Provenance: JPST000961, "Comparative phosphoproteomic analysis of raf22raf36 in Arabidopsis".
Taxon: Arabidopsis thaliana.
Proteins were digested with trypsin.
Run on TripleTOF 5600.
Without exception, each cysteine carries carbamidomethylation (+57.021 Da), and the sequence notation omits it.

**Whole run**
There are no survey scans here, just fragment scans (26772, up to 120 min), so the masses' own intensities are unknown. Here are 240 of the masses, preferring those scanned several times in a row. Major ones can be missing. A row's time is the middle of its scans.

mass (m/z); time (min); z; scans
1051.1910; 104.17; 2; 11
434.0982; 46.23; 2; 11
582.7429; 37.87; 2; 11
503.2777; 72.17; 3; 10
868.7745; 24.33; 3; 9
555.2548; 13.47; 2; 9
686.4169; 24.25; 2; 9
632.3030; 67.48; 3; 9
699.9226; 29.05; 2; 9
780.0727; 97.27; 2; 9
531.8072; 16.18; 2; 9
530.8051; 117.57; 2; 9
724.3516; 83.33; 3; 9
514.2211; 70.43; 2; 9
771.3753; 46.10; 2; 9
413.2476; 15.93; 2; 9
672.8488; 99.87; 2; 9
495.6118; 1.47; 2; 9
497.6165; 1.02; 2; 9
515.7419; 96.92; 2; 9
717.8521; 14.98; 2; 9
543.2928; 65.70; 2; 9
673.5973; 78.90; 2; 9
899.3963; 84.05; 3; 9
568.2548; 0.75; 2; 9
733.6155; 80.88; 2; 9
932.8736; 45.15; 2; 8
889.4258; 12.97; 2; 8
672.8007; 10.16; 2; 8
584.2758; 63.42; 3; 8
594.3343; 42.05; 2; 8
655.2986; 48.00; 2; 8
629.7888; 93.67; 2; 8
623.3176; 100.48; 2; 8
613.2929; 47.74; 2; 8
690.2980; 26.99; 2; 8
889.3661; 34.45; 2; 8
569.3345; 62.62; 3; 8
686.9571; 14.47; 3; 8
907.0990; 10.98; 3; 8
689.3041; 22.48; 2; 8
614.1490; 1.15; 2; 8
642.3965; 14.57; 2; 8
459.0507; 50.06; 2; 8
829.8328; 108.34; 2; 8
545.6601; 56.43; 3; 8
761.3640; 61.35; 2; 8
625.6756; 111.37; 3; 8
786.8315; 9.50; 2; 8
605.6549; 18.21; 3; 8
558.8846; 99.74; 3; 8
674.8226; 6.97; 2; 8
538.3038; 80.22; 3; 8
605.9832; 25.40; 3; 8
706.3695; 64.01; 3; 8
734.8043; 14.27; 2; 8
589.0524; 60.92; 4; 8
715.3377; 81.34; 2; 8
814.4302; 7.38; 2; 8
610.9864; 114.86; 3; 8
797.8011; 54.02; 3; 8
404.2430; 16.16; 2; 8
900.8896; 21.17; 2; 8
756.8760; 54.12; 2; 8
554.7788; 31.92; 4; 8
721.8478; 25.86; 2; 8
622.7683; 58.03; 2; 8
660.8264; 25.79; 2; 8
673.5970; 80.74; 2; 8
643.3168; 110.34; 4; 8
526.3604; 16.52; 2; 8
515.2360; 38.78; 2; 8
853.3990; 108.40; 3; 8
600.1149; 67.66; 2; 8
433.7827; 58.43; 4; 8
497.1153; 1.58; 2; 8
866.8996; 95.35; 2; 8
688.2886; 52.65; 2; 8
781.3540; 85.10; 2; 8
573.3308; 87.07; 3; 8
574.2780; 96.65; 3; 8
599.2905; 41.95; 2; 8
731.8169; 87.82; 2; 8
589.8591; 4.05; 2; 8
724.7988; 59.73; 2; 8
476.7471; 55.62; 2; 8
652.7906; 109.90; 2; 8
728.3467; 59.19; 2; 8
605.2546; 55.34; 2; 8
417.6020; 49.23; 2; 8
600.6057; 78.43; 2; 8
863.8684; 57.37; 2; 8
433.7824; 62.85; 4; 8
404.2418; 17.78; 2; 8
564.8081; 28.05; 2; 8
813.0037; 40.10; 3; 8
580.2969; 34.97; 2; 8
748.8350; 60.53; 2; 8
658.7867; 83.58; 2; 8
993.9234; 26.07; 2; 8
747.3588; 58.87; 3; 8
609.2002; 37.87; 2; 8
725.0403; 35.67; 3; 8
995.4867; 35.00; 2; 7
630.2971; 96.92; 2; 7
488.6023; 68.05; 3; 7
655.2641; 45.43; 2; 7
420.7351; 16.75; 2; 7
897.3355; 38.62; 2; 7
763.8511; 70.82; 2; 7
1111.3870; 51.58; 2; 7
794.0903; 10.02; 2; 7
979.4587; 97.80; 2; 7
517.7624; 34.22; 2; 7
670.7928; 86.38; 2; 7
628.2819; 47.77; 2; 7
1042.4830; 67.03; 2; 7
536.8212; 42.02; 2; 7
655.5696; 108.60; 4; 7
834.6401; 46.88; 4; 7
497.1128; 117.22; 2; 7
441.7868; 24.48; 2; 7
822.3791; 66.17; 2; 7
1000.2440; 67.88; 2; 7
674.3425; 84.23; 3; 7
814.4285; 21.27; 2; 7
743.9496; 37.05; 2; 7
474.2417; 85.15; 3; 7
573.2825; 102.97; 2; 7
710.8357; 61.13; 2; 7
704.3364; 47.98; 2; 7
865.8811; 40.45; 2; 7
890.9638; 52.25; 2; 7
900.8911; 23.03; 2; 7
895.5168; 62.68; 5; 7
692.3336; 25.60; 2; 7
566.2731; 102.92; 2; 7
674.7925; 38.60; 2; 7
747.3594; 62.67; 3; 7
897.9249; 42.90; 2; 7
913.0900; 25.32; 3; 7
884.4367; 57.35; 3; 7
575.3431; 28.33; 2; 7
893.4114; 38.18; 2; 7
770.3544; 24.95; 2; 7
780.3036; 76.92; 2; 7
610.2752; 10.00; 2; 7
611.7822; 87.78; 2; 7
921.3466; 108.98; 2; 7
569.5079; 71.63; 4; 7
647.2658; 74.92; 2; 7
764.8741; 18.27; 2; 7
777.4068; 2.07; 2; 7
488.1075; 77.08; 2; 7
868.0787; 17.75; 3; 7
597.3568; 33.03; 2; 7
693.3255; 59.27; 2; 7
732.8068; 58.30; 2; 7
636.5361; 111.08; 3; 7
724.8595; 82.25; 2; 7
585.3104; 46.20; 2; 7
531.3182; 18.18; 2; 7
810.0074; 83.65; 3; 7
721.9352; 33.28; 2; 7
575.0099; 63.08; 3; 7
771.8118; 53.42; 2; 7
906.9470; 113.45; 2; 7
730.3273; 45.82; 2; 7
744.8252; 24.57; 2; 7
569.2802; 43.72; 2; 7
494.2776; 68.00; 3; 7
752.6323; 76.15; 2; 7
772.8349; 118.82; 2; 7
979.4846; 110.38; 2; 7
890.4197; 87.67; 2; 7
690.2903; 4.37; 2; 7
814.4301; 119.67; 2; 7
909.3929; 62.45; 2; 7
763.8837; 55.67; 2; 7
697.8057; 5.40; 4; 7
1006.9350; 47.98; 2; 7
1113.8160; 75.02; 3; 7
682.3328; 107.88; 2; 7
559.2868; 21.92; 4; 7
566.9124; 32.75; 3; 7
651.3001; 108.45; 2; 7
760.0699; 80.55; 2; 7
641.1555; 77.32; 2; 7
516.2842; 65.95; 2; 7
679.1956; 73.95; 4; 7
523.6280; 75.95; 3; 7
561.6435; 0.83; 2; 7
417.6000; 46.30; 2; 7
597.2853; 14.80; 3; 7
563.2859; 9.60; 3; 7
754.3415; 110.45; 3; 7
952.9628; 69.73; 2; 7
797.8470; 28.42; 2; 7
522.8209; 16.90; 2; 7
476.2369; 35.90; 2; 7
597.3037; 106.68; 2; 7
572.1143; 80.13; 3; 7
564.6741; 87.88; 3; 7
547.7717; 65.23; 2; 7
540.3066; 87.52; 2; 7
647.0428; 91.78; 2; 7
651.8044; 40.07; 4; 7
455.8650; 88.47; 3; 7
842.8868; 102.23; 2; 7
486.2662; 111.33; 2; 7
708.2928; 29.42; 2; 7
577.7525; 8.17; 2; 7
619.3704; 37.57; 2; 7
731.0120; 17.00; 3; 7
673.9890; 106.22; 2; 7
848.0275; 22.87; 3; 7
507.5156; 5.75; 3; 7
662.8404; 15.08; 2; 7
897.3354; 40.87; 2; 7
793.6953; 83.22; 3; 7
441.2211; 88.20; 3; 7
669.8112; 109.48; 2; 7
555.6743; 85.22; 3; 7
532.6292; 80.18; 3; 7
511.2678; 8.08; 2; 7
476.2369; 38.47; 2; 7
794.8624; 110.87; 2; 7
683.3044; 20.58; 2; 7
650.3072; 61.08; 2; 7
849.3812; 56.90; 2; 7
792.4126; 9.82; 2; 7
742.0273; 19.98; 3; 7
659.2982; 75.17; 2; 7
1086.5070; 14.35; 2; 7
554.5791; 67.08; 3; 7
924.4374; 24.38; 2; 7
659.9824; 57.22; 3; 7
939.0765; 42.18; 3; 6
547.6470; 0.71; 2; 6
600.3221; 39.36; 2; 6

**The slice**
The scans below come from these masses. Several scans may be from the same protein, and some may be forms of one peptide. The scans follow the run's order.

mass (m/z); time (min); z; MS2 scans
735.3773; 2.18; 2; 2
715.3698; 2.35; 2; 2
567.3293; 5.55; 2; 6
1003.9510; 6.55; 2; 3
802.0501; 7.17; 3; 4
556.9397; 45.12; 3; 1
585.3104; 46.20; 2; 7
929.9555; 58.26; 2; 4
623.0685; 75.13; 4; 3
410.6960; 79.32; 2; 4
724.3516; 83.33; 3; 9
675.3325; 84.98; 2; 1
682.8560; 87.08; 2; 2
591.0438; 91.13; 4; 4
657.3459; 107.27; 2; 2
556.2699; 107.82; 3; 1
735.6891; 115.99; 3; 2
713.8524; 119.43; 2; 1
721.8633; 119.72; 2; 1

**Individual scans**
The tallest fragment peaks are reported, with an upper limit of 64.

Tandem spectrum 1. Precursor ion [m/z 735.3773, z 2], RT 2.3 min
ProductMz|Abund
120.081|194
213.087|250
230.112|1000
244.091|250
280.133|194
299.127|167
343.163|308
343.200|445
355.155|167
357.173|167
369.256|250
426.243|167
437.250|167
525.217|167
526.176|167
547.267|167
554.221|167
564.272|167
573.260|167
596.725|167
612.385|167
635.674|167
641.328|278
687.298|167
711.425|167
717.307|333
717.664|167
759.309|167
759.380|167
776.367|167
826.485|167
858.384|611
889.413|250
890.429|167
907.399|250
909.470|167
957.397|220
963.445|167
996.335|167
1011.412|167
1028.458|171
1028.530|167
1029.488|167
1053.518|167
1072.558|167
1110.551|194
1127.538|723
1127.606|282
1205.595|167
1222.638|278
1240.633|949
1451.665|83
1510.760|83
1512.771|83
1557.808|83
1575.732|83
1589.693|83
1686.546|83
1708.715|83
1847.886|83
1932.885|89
Proposed sequence: DQVTAEDVGIVIPN (0.80)
Explained peaks:
213.087: y2-NH3
230.112: y2
244.091: b2
343.163: b3
343.200: y3
711.425: y7
759.309: b7
858.384: b8
1110.551: b11-NH3
1127.538: b11
1127.606: y11
1222.638: b12-H2O
1240.633: b12

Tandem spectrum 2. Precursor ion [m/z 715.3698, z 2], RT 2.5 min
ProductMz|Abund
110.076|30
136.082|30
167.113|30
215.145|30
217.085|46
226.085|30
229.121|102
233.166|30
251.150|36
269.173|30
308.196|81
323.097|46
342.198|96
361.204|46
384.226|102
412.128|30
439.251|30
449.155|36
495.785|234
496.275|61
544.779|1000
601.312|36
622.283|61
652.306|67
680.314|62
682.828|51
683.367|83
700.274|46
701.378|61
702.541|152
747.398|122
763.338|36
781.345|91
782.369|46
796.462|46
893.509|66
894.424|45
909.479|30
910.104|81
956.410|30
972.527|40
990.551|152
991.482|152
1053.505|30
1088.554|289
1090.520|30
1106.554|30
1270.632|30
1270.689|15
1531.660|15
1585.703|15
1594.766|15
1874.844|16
Proposed sequence: DLLPPLPTTAS(+79.97)PK (0.95)
Explained peaks:
229.121: b2
308.196: int LPP
342.198: b3
384.226: y4-H3PO4
439.251: b4
495.785: y10-H3PO4++
544.779: y10++
601.312: y11++
683.367: y7-H3PO4
763.338: y7-H2O
781.345: y7
796.462: y8-H3PO4
893.509: y9-H3PO4
894.424: y8
990.551: y10-H3PO4
991.482: y9
1088.554: y10

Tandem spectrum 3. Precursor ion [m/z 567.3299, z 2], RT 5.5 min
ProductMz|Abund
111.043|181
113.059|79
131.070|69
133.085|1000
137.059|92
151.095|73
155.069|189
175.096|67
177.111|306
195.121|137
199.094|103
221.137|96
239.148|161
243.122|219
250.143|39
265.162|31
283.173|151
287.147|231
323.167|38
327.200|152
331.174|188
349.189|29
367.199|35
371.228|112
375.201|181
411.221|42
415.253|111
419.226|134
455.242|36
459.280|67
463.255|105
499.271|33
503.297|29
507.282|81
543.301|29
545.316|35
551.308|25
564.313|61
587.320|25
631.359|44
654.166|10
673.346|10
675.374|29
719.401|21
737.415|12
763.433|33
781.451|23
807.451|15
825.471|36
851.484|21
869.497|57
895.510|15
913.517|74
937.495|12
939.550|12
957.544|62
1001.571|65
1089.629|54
Proposed sequence: unknown

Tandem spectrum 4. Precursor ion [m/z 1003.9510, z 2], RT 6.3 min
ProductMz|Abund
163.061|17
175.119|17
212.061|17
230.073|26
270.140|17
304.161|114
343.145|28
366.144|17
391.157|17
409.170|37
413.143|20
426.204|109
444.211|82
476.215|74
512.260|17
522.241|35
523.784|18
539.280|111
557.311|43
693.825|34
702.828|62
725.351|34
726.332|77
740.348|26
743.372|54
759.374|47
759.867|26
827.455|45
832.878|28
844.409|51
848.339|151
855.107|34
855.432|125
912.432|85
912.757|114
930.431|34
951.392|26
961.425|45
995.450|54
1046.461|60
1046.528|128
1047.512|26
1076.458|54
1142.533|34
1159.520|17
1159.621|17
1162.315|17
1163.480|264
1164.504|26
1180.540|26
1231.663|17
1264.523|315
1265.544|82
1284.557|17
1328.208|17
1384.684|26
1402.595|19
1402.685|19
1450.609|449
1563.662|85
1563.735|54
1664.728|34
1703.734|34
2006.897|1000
Proposed sequence: DNLTLWTSDLNEEGDER (0.99)
Explained peaks:
175.119: y1
230.073: b2
304.161: y2
426.204: b4-H2O
444.211: b4
476.215: y4
539.280: b5-H2O
725.351: b6-H2O
726.332: b6-NH3
743.372: b6
832.878: y14++
844.409: b7
848.339: y7
961.425: y8
995.450: prec-NH3++
1046.461: b9
1076.458: y9
1142.533: b10-NH3
1163.480: y10
1264.523: y11
1450.609: y12
1563.662: y13
1664.728: y14
1703.734: b15
2006.897: prec

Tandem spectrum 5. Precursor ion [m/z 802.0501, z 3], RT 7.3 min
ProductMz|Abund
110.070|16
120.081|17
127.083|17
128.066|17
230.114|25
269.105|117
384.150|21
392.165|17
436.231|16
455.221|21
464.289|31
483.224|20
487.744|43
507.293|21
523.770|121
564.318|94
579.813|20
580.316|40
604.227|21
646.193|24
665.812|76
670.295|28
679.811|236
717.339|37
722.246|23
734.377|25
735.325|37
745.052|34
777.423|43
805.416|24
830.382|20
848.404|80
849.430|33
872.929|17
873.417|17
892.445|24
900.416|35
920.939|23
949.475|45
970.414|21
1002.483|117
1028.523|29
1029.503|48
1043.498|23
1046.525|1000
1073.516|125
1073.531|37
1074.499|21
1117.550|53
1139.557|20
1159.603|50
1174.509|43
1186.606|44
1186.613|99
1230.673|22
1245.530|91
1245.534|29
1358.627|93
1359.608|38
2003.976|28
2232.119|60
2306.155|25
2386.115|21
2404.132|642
Proposed sequence: ITM(+15.99)QILGSEGLKQT(+79.97)MLGNMDK (0.50)
Explained peaks:
679.811: y11++
920.939: b16++
949.475: b17++
1028.523: b10-H2O
1029.503: b10-NH3
1046.525: b10
1159.603: b11
1245.534: y10
1358.627: y11
2404.132: prec

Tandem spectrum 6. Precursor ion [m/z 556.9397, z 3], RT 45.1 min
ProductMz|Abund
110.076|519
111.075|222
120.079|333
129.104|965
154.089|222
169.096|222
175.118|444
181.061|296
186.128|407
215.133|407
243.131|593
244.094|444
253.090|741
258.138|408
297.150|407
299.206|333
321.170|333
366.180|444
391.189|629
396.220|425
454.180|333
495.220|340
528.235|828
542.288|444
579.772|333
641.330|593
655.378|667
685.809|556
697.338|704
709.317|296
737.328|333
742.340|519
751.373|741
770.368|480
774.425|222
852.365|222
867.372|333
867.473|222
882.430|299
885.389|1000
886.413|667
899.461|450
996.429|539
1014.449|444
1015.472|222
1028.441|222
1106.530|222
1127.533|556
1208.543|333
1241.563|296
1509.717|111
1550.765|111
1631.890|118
Proposed sequence: GKIENLEDELHDEK (0.99)
Explained peaks:
129.104: y1-H2O
169.096: b2-NH3
244.094: int EN
299.206: b3
321.170: y5++
366.180: int LHD
391.189: y3
495.220: int DELH
528.235: y4
542.288: b5
641.330: y5
655.378: b6
685.809: y11++
697.338: b12++
742.340: y12++
770.368: y6
867.372: y7-H2O
882.430: b8-NH3
885.389: y7
899.461: b8
996.429: y8-H2O
1014.449: y8
1127.533: y9
1241.563: y10

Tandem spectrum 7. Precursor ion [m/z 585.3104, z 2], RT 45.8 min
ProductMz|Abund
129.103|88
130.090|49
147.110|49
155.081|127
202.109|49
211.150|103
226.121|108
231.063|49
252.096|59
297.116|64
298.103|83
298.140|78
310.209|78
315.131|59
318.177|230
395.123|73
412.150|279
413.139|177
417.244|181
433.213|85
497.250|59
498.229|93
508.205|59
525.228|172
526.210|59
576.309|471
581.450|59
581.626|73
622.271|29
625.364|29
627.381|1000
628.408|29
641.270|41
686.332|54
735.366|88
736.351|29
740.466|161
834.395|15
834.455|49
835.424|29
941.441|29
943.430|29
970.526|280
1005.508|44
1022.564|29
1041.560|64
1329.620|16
Proposed sequence: QADDLPLVGNK (0.99)
Explained peaks:
129.103: y1-H2O
147.110: y1
231.063: int DD
297.116: b3-H2O
298.103: b3-NH3
310.209: int PLV
315.131: b3
318.177: y3
412.150: b4-H2O
417.244: y4
525.228: b5-H2O
526.210: b5-NH3
576.309: prec-H2O++
622.271: b6-H2O
627.381: y6
735.366: b7-H2O
736.351: b7-NH3
740.466: y7
835.424: b8-NH3
970.526: y9
1005.508: b10-H2O
1041.560: y10

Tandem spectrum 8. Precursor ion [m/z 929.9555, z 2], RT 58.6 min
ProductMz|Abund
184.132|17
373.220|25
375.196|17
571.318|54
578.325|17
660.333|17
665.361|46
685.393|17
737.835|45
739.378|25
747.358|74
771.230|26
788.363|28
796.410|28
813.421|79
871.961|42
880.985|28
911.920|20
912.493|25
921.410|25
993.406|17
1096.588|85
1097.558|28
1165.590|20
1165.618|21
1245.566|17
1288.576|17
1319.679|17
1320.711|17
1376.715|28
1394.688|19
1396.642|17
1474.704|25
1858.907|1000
Proposed sequence: LGLTGPGS(+79.97)PSVQNPTPTR (0.98)
Explained peaks:
373.220: y3
571.318: y5
578.325: b7-H2O
660.333: y13-H3PO4++
665.361: b8-H3PO4
737.835: y14++
739.378: y15-H3PO4++
788.363: y15++
796.410: y7-NH3
813.421: y7
880.985: prec-H3PO4++
912.493: y8
1096.588: y10
1165.590: y11-H3PO4
1245.566: y11-H2O
1288.576: b13
1319.679: y13-H3PO4
1376.715: y14-H3PO4
1858.907: prec

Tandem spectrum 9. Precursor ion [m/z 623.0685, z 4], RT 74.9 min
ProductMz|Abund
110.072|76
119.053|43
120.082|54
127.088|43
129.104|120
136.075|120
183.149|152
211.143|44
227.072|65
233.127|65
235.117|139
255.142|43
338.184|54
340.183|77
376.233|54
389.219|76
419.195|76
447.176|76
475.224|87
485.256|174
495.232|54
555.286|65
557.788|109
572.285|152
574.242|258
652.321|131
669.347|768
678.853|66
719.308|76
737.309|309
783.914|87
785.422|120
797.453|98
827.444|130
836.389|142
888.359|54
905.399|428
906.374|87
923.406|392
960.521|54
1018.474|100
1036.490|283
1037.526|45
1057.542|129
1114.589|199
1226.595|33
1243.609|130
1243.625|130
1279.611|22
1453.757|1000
Proposed sequence: KDQSDYVSIPIEGPYKPPHYR (0.99)
Explained peaks:
110.072: H immonium
136.075: Y immonium
183.149: int IP-CO
211.143: int IP
235.117: int PH
338.184: y2
389.219: int PYK
485.256: y12+++
495.232: int PPHY
557.788: y9++
572.285: y4
574.242: b5
652.321: y5-NH3
669.347: y5
678.853: y11++
719.308: b6-H2O
737.309: b6
783.914: y13++
797.453: y6
827.444: y14++
836.389: b7
905.399: b8-H2O
906.374: b8-NH3
923.406: b8
960.521: y7
1018.474: b9-H2O
1036.490: b9
1057.542: y8
1114.589: y9
1226.595: y10-NH3
1243.625: y10
1453.757: y12

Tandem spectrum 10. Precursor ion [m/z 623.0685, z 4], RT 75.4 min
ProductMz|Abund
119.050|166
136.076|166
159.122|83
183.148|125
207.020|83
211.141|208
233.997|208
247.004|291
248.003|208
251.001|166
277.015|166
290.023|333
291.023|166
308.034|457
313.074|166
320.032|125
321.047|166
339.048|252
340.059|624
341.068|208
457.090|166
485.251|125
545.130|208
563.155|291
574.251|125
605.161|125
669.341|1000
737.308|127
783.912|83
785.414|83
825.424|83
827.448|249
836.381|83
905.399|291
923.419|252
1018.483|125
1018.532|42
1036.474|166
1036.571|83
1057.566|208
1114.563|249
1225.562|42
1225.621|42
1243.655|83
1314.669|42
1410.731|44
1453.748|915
The same precursor as scan 9. Recurring here: that scan's b7, b8, y5, y8, y12, y12+++, y13++ and y14++.
Proposed sequence: KDQSDYVSIPIEGPYKPPHYR (0.90)
Explained peaks:
136.076: Y immonium
485.251: y12+++
574.251: b5
669.341: y5
737.308: b6
783.912: y13++
827.448: y14++
836.381: b7
905.399: b8-H2O
923.419: b8
1018.483: b9-H2O
1057.566: y8
1114.563: y9
1225.621: y10-H2O
1453.748: y12

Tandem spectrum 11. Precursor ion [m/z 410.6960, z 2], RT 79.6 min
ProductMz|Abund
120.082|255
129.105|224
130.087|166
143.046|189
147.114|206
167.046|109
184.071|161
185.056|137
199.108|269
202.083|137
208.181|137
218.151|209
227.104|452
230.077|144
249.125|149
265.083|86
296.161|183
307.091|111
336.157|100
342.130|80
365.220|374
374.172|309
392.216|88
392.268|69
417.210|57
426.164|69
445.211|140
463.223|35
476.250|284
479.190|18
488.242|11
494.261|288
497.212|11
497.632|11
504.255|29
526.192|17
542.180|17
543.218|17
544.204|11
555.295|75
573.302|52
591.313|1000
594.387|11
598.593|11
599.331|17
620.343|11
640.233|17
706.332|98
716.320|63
Proposed sequence: NDPEFAK (0.99)
Explained peaks:
120.082: F immonium
130.087: y1-NH3
147.114: y1
199.108: int PE-CO
202.083: a2
218.151: y2
227.104: int PE
230.077: b2
296.161: y5++
342.130: int DPE
365.220: y3
374.172: int PEF
445.211: int PEFA
476.250: y4-H2O
494.261: y4
573.302: y5-H2O
591.313: y5
706.332: y6

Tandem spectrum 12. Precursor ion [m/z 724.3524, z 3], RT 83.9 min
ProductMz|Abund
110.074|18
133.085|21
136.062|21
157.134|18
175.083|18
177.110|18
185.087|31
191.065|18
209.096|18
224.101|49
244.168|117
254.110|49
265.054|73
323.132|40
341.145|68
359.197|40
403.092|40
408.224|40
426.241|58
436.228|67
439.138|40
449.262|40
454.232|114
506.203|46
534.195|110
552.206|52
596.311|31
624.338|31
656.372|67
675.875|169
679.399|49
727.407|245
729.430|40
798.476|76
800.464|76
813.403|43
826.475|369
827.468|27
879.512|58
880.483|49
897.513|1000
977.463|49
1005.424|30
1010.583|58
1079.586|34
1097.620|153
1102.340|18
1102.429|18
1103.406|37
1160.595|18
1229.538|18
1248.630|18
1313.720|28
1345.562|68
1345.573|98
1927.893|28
Proposed sequence: GRLELSAVPSSYSS(+79.97)GQLDPK (0.30) / GRLELSAVPSSYS(+79.97)SGQLDPK (0.30) / GRLELSAVPSSY(+79.97)SSGQLDPK (0.15) / GRLELSAVPS(+79.97)SYSSGQLDPK (0.05)
Positional isomers that this scan does not fully resolve.
Explained peaks (best match):
244.168: y2
359.197: y3
454.232: int QLDP
656.372: b6
727.407: b7
813.403: y8-H3PO4
826.475: b8
1079.586: b11-H2O
1345.562: y12
1927.893: b18

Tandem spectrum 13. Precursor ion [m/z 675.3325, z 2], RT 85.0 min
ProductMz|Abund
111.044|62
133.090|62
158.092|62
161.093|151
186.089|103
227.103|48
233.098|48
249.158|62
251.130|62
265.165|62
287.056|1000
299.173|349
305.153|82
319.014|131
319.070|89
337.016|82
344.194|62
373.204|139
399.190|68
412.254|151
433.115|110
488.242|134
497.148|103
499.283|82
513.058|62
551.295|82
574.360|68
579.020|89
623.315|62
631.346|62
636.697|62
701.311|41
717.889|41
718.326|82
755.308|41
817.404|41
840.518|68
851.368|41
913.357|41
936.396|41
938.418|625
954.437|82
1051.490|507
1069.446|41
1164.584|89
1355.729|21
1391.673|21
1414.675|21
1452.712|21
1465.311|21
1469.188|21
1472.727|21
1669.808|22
Proposed sequence: NALISSFEDPEK (0.99)
Explained peaks:
158.092: a2
186.089: b2
299.173: b3
373.204: y3
412.254: b4
488.242: y4
499.283: b5
851.368: y7
938.418: y8
1051.490: y9
1164.584: y10

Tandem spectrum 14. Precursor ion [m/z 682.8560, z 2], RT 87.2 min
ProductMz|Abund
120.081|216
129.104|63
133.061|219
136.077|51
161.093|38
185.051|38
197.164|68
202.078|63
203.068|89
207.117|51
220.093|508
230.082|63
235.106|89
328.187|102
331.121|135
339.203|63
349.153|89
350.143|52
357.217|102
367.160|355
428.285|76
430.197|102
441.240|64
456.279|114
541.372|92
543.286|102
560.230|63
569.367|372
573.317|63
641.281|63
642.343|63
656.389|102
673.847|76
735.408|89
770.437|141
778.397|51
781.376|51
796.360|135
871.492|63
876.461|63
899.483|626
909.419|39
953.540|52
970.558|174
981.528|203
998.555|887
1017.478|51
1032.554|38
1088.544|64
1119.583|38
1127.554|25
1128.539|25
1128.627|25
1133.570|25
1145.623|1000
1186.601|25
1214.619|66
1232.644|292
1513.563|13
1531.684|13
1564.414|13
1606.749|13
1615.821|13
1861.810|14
Proposed sequence: KLDVISNEVFSN (0.99)
Explained peaks:
120.081: F immonium
133.061: y1
203.068: y2-NH3
220.093: y2
235.106: int FS
328.187: int LDV
339.203: b3-H2O
349.153: y3-H2O
357.217: b3
367.160: y3
428.285: a4
441.240: b8-H2O++
456.279: b4
541.372: a5
569.367: b5
573.317: b10++
656.389: b6
673.847: prec-H2O++
770.437: b7
796.360: y7
871.492: a8
899.483: b8
909.419: y8
970.558: a9
981.528: b9-NH3
998.555: b9
1145.623: b10
1214.619: b11-H2O
1232.644: b11

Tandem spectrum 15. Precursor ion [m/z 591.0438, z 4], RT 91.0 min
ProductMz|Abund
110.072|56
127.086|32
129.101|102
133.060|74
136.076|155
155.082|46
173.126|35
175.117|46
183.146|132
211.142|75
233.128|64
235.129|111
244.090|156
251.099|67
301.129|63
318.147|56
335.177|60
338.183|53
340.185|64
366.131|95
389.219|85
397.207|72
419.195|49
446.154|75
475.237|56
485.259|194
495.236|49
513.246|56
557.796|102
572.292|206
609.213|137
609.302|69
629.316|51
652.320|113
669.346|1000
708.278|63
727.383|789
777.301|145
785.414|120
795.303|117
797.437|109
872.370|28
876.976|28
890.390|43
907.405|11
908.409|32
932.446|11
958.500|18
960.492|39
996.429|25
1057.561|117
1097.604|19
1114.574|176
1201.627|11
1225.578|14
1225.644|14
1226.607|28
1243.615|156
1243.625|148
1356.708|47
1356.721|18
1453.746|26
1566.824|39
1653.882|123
Relative to scan 9, the neutral mass is about 128.10 Da lighter. Recurring here: scan 9's y5, y6, y8, y9, y9++, y10, y12 and y12+++. Shifted by that mass: scan 9's b5 to 446.154 (b4 here), b6 to 609.213 (b5 here), b7 to 708.278 (b6 here), b8 to 795.303 (b7 here), b9 to 908.409 (b8 here).
Proposed sequence: DQSDYVSIPIEGPYKPPHYR (0.99)
Explained peaks:
110.072: H immonium
127.086: int GP-CO
136.076: Y immonium
155.082: int GP
175.117: y1
211.142: int IP
244.090: b2
301.129: int HY
335.177: y5++
338.183: y2
340.185: int PIE
366.131: int SDY
389.219: int PYK
397.207: int PIEG
446.154: b4
475.237: y3
485.259: y12+++
495.236: int PPHY
557.796: y9++
572.292: y4
609.213: b5
652.320: y5-NH3
669.346: y5
708.278: b6
727.383: y12++
777.301: b7-H2O
795.303: b7
797.437: y6
876.976: y15++
890.390: b8-H2O
908.409: b8
958.500: y16++
960.492: y7
1057.561: y8
1114.574: y9
1226.607: y10-NH3
1243.625: y10
1356.708: y11
1453.746: y12
1566.824: y13
1653.882: y14

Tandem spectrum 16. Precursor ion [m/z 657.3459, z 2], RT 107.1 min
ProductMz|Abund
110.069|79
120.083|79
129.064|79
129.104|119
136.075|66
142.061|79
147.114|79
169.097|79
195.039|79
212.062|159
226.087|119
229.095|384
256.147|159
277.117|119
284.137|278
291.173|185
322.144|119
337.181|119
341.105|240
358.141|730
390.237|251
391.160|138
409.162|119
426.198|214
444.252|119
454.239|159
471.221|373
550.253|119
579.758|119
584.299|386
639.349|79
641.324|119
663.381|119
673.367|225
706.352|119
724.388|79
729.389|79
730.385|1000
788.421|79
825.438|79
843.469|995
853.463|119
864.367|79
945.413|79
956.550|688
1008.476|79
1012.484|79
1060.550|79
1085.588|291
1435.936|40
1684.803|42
Proposed sequence: NNELLGPWVGSK (0.99)
Explained peaks:
147.114: y1
212.062: b2-NH3
229.095: b2
284.137: int PW
337.181: y6++
341.105: b3-NH3
358.141: b3
390.237: y4
471.221: b4
584.299: b5
641.324: b6
673.367: y6
730.385: y7
843.469: y8
956.550: y9
1085.588: y10

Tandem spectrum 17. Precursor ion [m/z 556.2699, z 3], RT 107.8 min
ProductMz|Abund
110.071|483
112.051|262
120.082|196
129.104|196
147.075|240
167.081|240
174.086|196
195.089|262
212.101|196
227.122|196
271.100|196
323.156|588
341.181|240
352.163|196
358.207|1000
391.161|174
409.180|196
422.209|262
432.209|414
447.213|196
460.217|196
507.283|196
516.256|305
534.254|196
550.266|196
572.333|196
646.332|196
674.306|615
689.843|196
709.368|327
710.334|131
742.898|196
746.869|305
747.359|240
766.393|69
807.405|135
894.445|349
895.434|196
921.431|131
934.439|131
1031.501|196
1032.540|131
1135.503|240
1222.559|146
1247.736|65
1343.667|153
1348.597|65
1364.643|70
Proposed sequence: SSNSFIHGAGHVDPNK (0.99)
Explained peaks:
110.071: H immonium
120.082: F immonium
147.075: a2
271.100: b3-H2O
341.181: y3-NH3
352.163: int HVD
358.207: y3
409.180: int GHVD
516.256: y10++
550.266: prec-H2O+++
646.332: y12++
689.843: y13++
709.368: y6
746.869: y14++
766.393: y7
894.445: y9
1031.501: y10

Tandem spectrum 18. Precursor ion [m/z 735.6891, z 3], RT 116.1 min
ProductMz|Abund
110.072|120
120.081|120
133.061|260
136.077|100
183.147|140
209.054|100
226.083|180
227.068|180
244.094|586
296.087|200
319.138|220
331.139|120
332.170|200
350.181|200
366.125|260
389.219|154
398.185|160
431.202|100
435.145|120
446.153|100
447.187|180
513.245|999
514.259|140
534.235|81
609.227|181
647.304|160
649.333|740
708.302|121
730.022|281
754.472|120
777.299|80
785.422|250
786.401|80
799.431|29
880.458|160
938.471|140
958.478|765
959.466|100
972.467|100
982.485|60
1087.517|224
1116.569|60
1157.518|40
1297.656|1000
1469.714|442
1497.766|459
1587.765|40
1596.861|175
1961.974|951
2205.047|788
Compared with scan 15, this peptide measures about 156.10 Da lighter. The peaks in common include scan 15's b2 and b4. Moved by the same mass: scan 15's y3 to 319.138 (y2 here), y5 to 513.245 (y4 here), y9 to 958.478 (y8 here), y10 to 1087.517 (y9 here), y12 to 1297.656 (y11 here).
Proposed sequence: DQSDYVSIPIEGPYKPPHY (0.99)
Explained peaks:
110.072: H immonium
136.077: Y immonium
226.083: b2-H2O
227.068: b2-NH3
244.094: b2
319.138: y2
332.170: int PPH
389.219: int PYK
398.185: y3-H2O
446.153: b4
447.187: int EGPY
513.245: y4
649.333: y11++
730.022: prec-NH3+++
777.299: b7-H2O
880.458: y15++
958.478: y8
972.467: y17-H2O++
1087.517: y9
1297.656: y11
1497.766: y13
1596.861: y14
1961.974: y17
2205.047: prec

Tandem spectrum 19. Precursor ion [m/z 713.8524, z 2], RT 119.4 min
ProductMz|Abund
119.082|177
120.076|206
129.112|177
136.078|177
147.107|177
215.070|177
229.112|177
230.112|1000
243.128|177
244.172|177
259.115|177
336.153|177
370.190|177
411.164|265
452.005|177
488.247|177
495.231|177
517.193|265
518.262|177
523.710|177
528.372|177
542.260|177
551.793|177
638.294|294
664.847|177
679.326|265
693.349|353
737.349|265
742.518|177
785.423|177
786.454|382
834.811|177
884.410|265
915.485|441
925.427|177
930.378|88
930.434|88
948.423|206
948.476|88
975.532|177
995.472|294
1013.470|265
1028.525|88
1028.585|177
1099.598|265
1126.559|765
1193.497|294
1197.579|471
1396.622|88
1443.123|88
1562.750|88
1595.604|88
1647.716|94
Proposed sequence: TQALEFVNLS(+79.97)PK (0.99)
Explained peaks:
230.112: b2
411.164: y3
638.294: y5
737.349: y6
786.454: y7-H3PO4
915.485: y8-H3PO4
995.472: y8-H2O
1013.470: y8
1028.585: y9-H3PO4
1099.598: y10-H3PO4
1126.559: y9
1197.579: y10

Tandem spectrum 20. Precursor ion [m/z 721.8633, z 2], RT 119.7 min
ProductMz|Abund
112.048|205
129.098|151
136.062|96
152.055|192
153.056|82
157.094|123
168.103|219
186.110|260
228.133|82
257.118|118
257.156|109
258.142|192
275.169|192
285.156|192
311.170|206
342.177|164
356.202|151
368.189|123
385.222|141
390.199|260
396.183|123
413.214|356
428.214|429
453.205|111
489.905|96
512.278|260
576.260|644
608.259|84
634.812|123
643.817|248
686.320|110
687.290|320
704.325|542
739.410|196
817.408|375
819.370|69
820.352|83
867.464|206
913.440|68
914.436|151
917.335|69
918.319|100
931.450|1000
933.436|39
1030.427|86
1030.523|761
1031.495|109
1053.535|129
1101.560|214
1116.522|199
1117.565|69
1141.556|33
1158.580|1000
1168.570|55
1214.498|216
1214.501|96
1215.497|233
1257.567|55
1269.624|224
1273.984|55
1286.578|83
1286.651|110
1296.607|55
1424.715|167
Proposed sequence: GVQGAVNIQGEDQK (0.99)
Explained peaks:
157.094: b2
228.133: int VQ
257.156: a3
258.142: y2-NH3
275.169: y2
285.156: b3
342.177: b4
385.222: a5
390.199: y3
396.183: b5-NH3
413.214: b5
428.214: int IQGE
512.278: b6
576.260: y5
634.812: y12-H2O++
643.817: y12++
686.320: y6-H2O
687.290: y6-NH3
704.325: y6
739.410: b8
817.408: y7
867.464: b9
913.440: y8-H2O
914.436: y8-NH3
931.450: y8
1030.523: y9
1053.535: b11
1101.560: y10
1141.556: y11-NH3
1158.580: y11
1168.570: b12
1269.624: y12-NH3
1286.651: y12
1296.607: b13

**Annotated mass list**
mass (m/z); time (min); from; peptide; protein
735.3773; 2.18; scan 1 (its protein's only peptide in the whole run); DQVTAEDVGIVIPN (uncertain); CHLI2, if the peptide is right (rests on one peptide)
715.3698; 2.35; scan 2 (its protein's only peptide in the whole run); DLLPPLPTTAS(+79.97)PK; DNA-directed RNA polymerase III subunit RPC9 (Q9FM02) (rests on one peptide)
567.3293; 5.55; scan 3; unknown; -
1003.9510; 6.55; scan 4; DNLTLWTSDLNEEGDER; GRF10
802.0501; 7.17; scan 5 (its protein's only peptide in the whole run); ITM(+15.99)QILGSEGLKQT(+79.97)MLGNMDK (only a guess); hypothetical protein (A0A7G2E9V7), if the peptide is right (rests on one peptide)
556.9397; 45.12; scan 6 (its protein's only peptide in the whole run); GKIENLEDELHDEK; FPP4 (rests on one peptide)
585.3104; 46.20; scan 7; QADDLPLVGNK; At5g06290 (or a close relative)
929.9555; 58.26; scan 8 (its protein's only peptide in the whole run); LGLTGPGS(+79.97)PSVQNPTPTR; MED4 (rests on one peptide)
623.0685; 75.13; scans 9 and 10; KDQSDYVSIPIEGPYKPPHYR; SAHH1
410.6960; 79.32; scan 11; NDPEFAK; PGK1 (or a close relative)
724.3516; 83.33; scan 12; GRLELSAVPSSYSS(+79.97)GQLDPK (site uncertain); glucose-6-phosphate 1-epimerase (A0A178UC08)
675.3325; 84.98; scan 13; NALISSFEDPEK; VIPP1
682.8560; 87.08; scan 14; KLDVISNEVFSN; CFBP1
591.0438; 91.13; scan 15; DQSDYVSIPIEGPYKPPHYR; SAHH1
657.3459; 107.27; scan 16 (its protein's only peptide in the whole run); NNELLGPWVGSK; soluble epoxide hydrolase (A0A7G2EFD3) (rests on one peptide)
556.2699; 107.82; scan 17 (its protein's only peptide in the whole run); SSNSFIHGAGHVDPNK; SBT1.4 (rests on one peptide)
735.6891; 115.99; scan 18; DQSDYVSIPIEGPYKPPHY; SAHH1
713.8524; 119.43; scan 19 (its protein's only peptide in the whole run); TQALEFVNLS(+79.97)PK; IQM3 (rests on one peptide)
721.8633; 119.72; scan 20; GVQGAVNIQGEDQK; CFBP1

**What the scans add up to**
- Scans 9, 10, 15 and 18: 3 peptides of Adenosylhomocysteinase 1 (SAHH1, O23255). These scans cover residues 464-484 of its 485 residues.
- Scans 14 and 20: 2 peptides of Fructose-1,6-bisphosphatase 1, chloroplastic (CFBP1, P25851). These scans cover residues 128-153 of its 417 residues.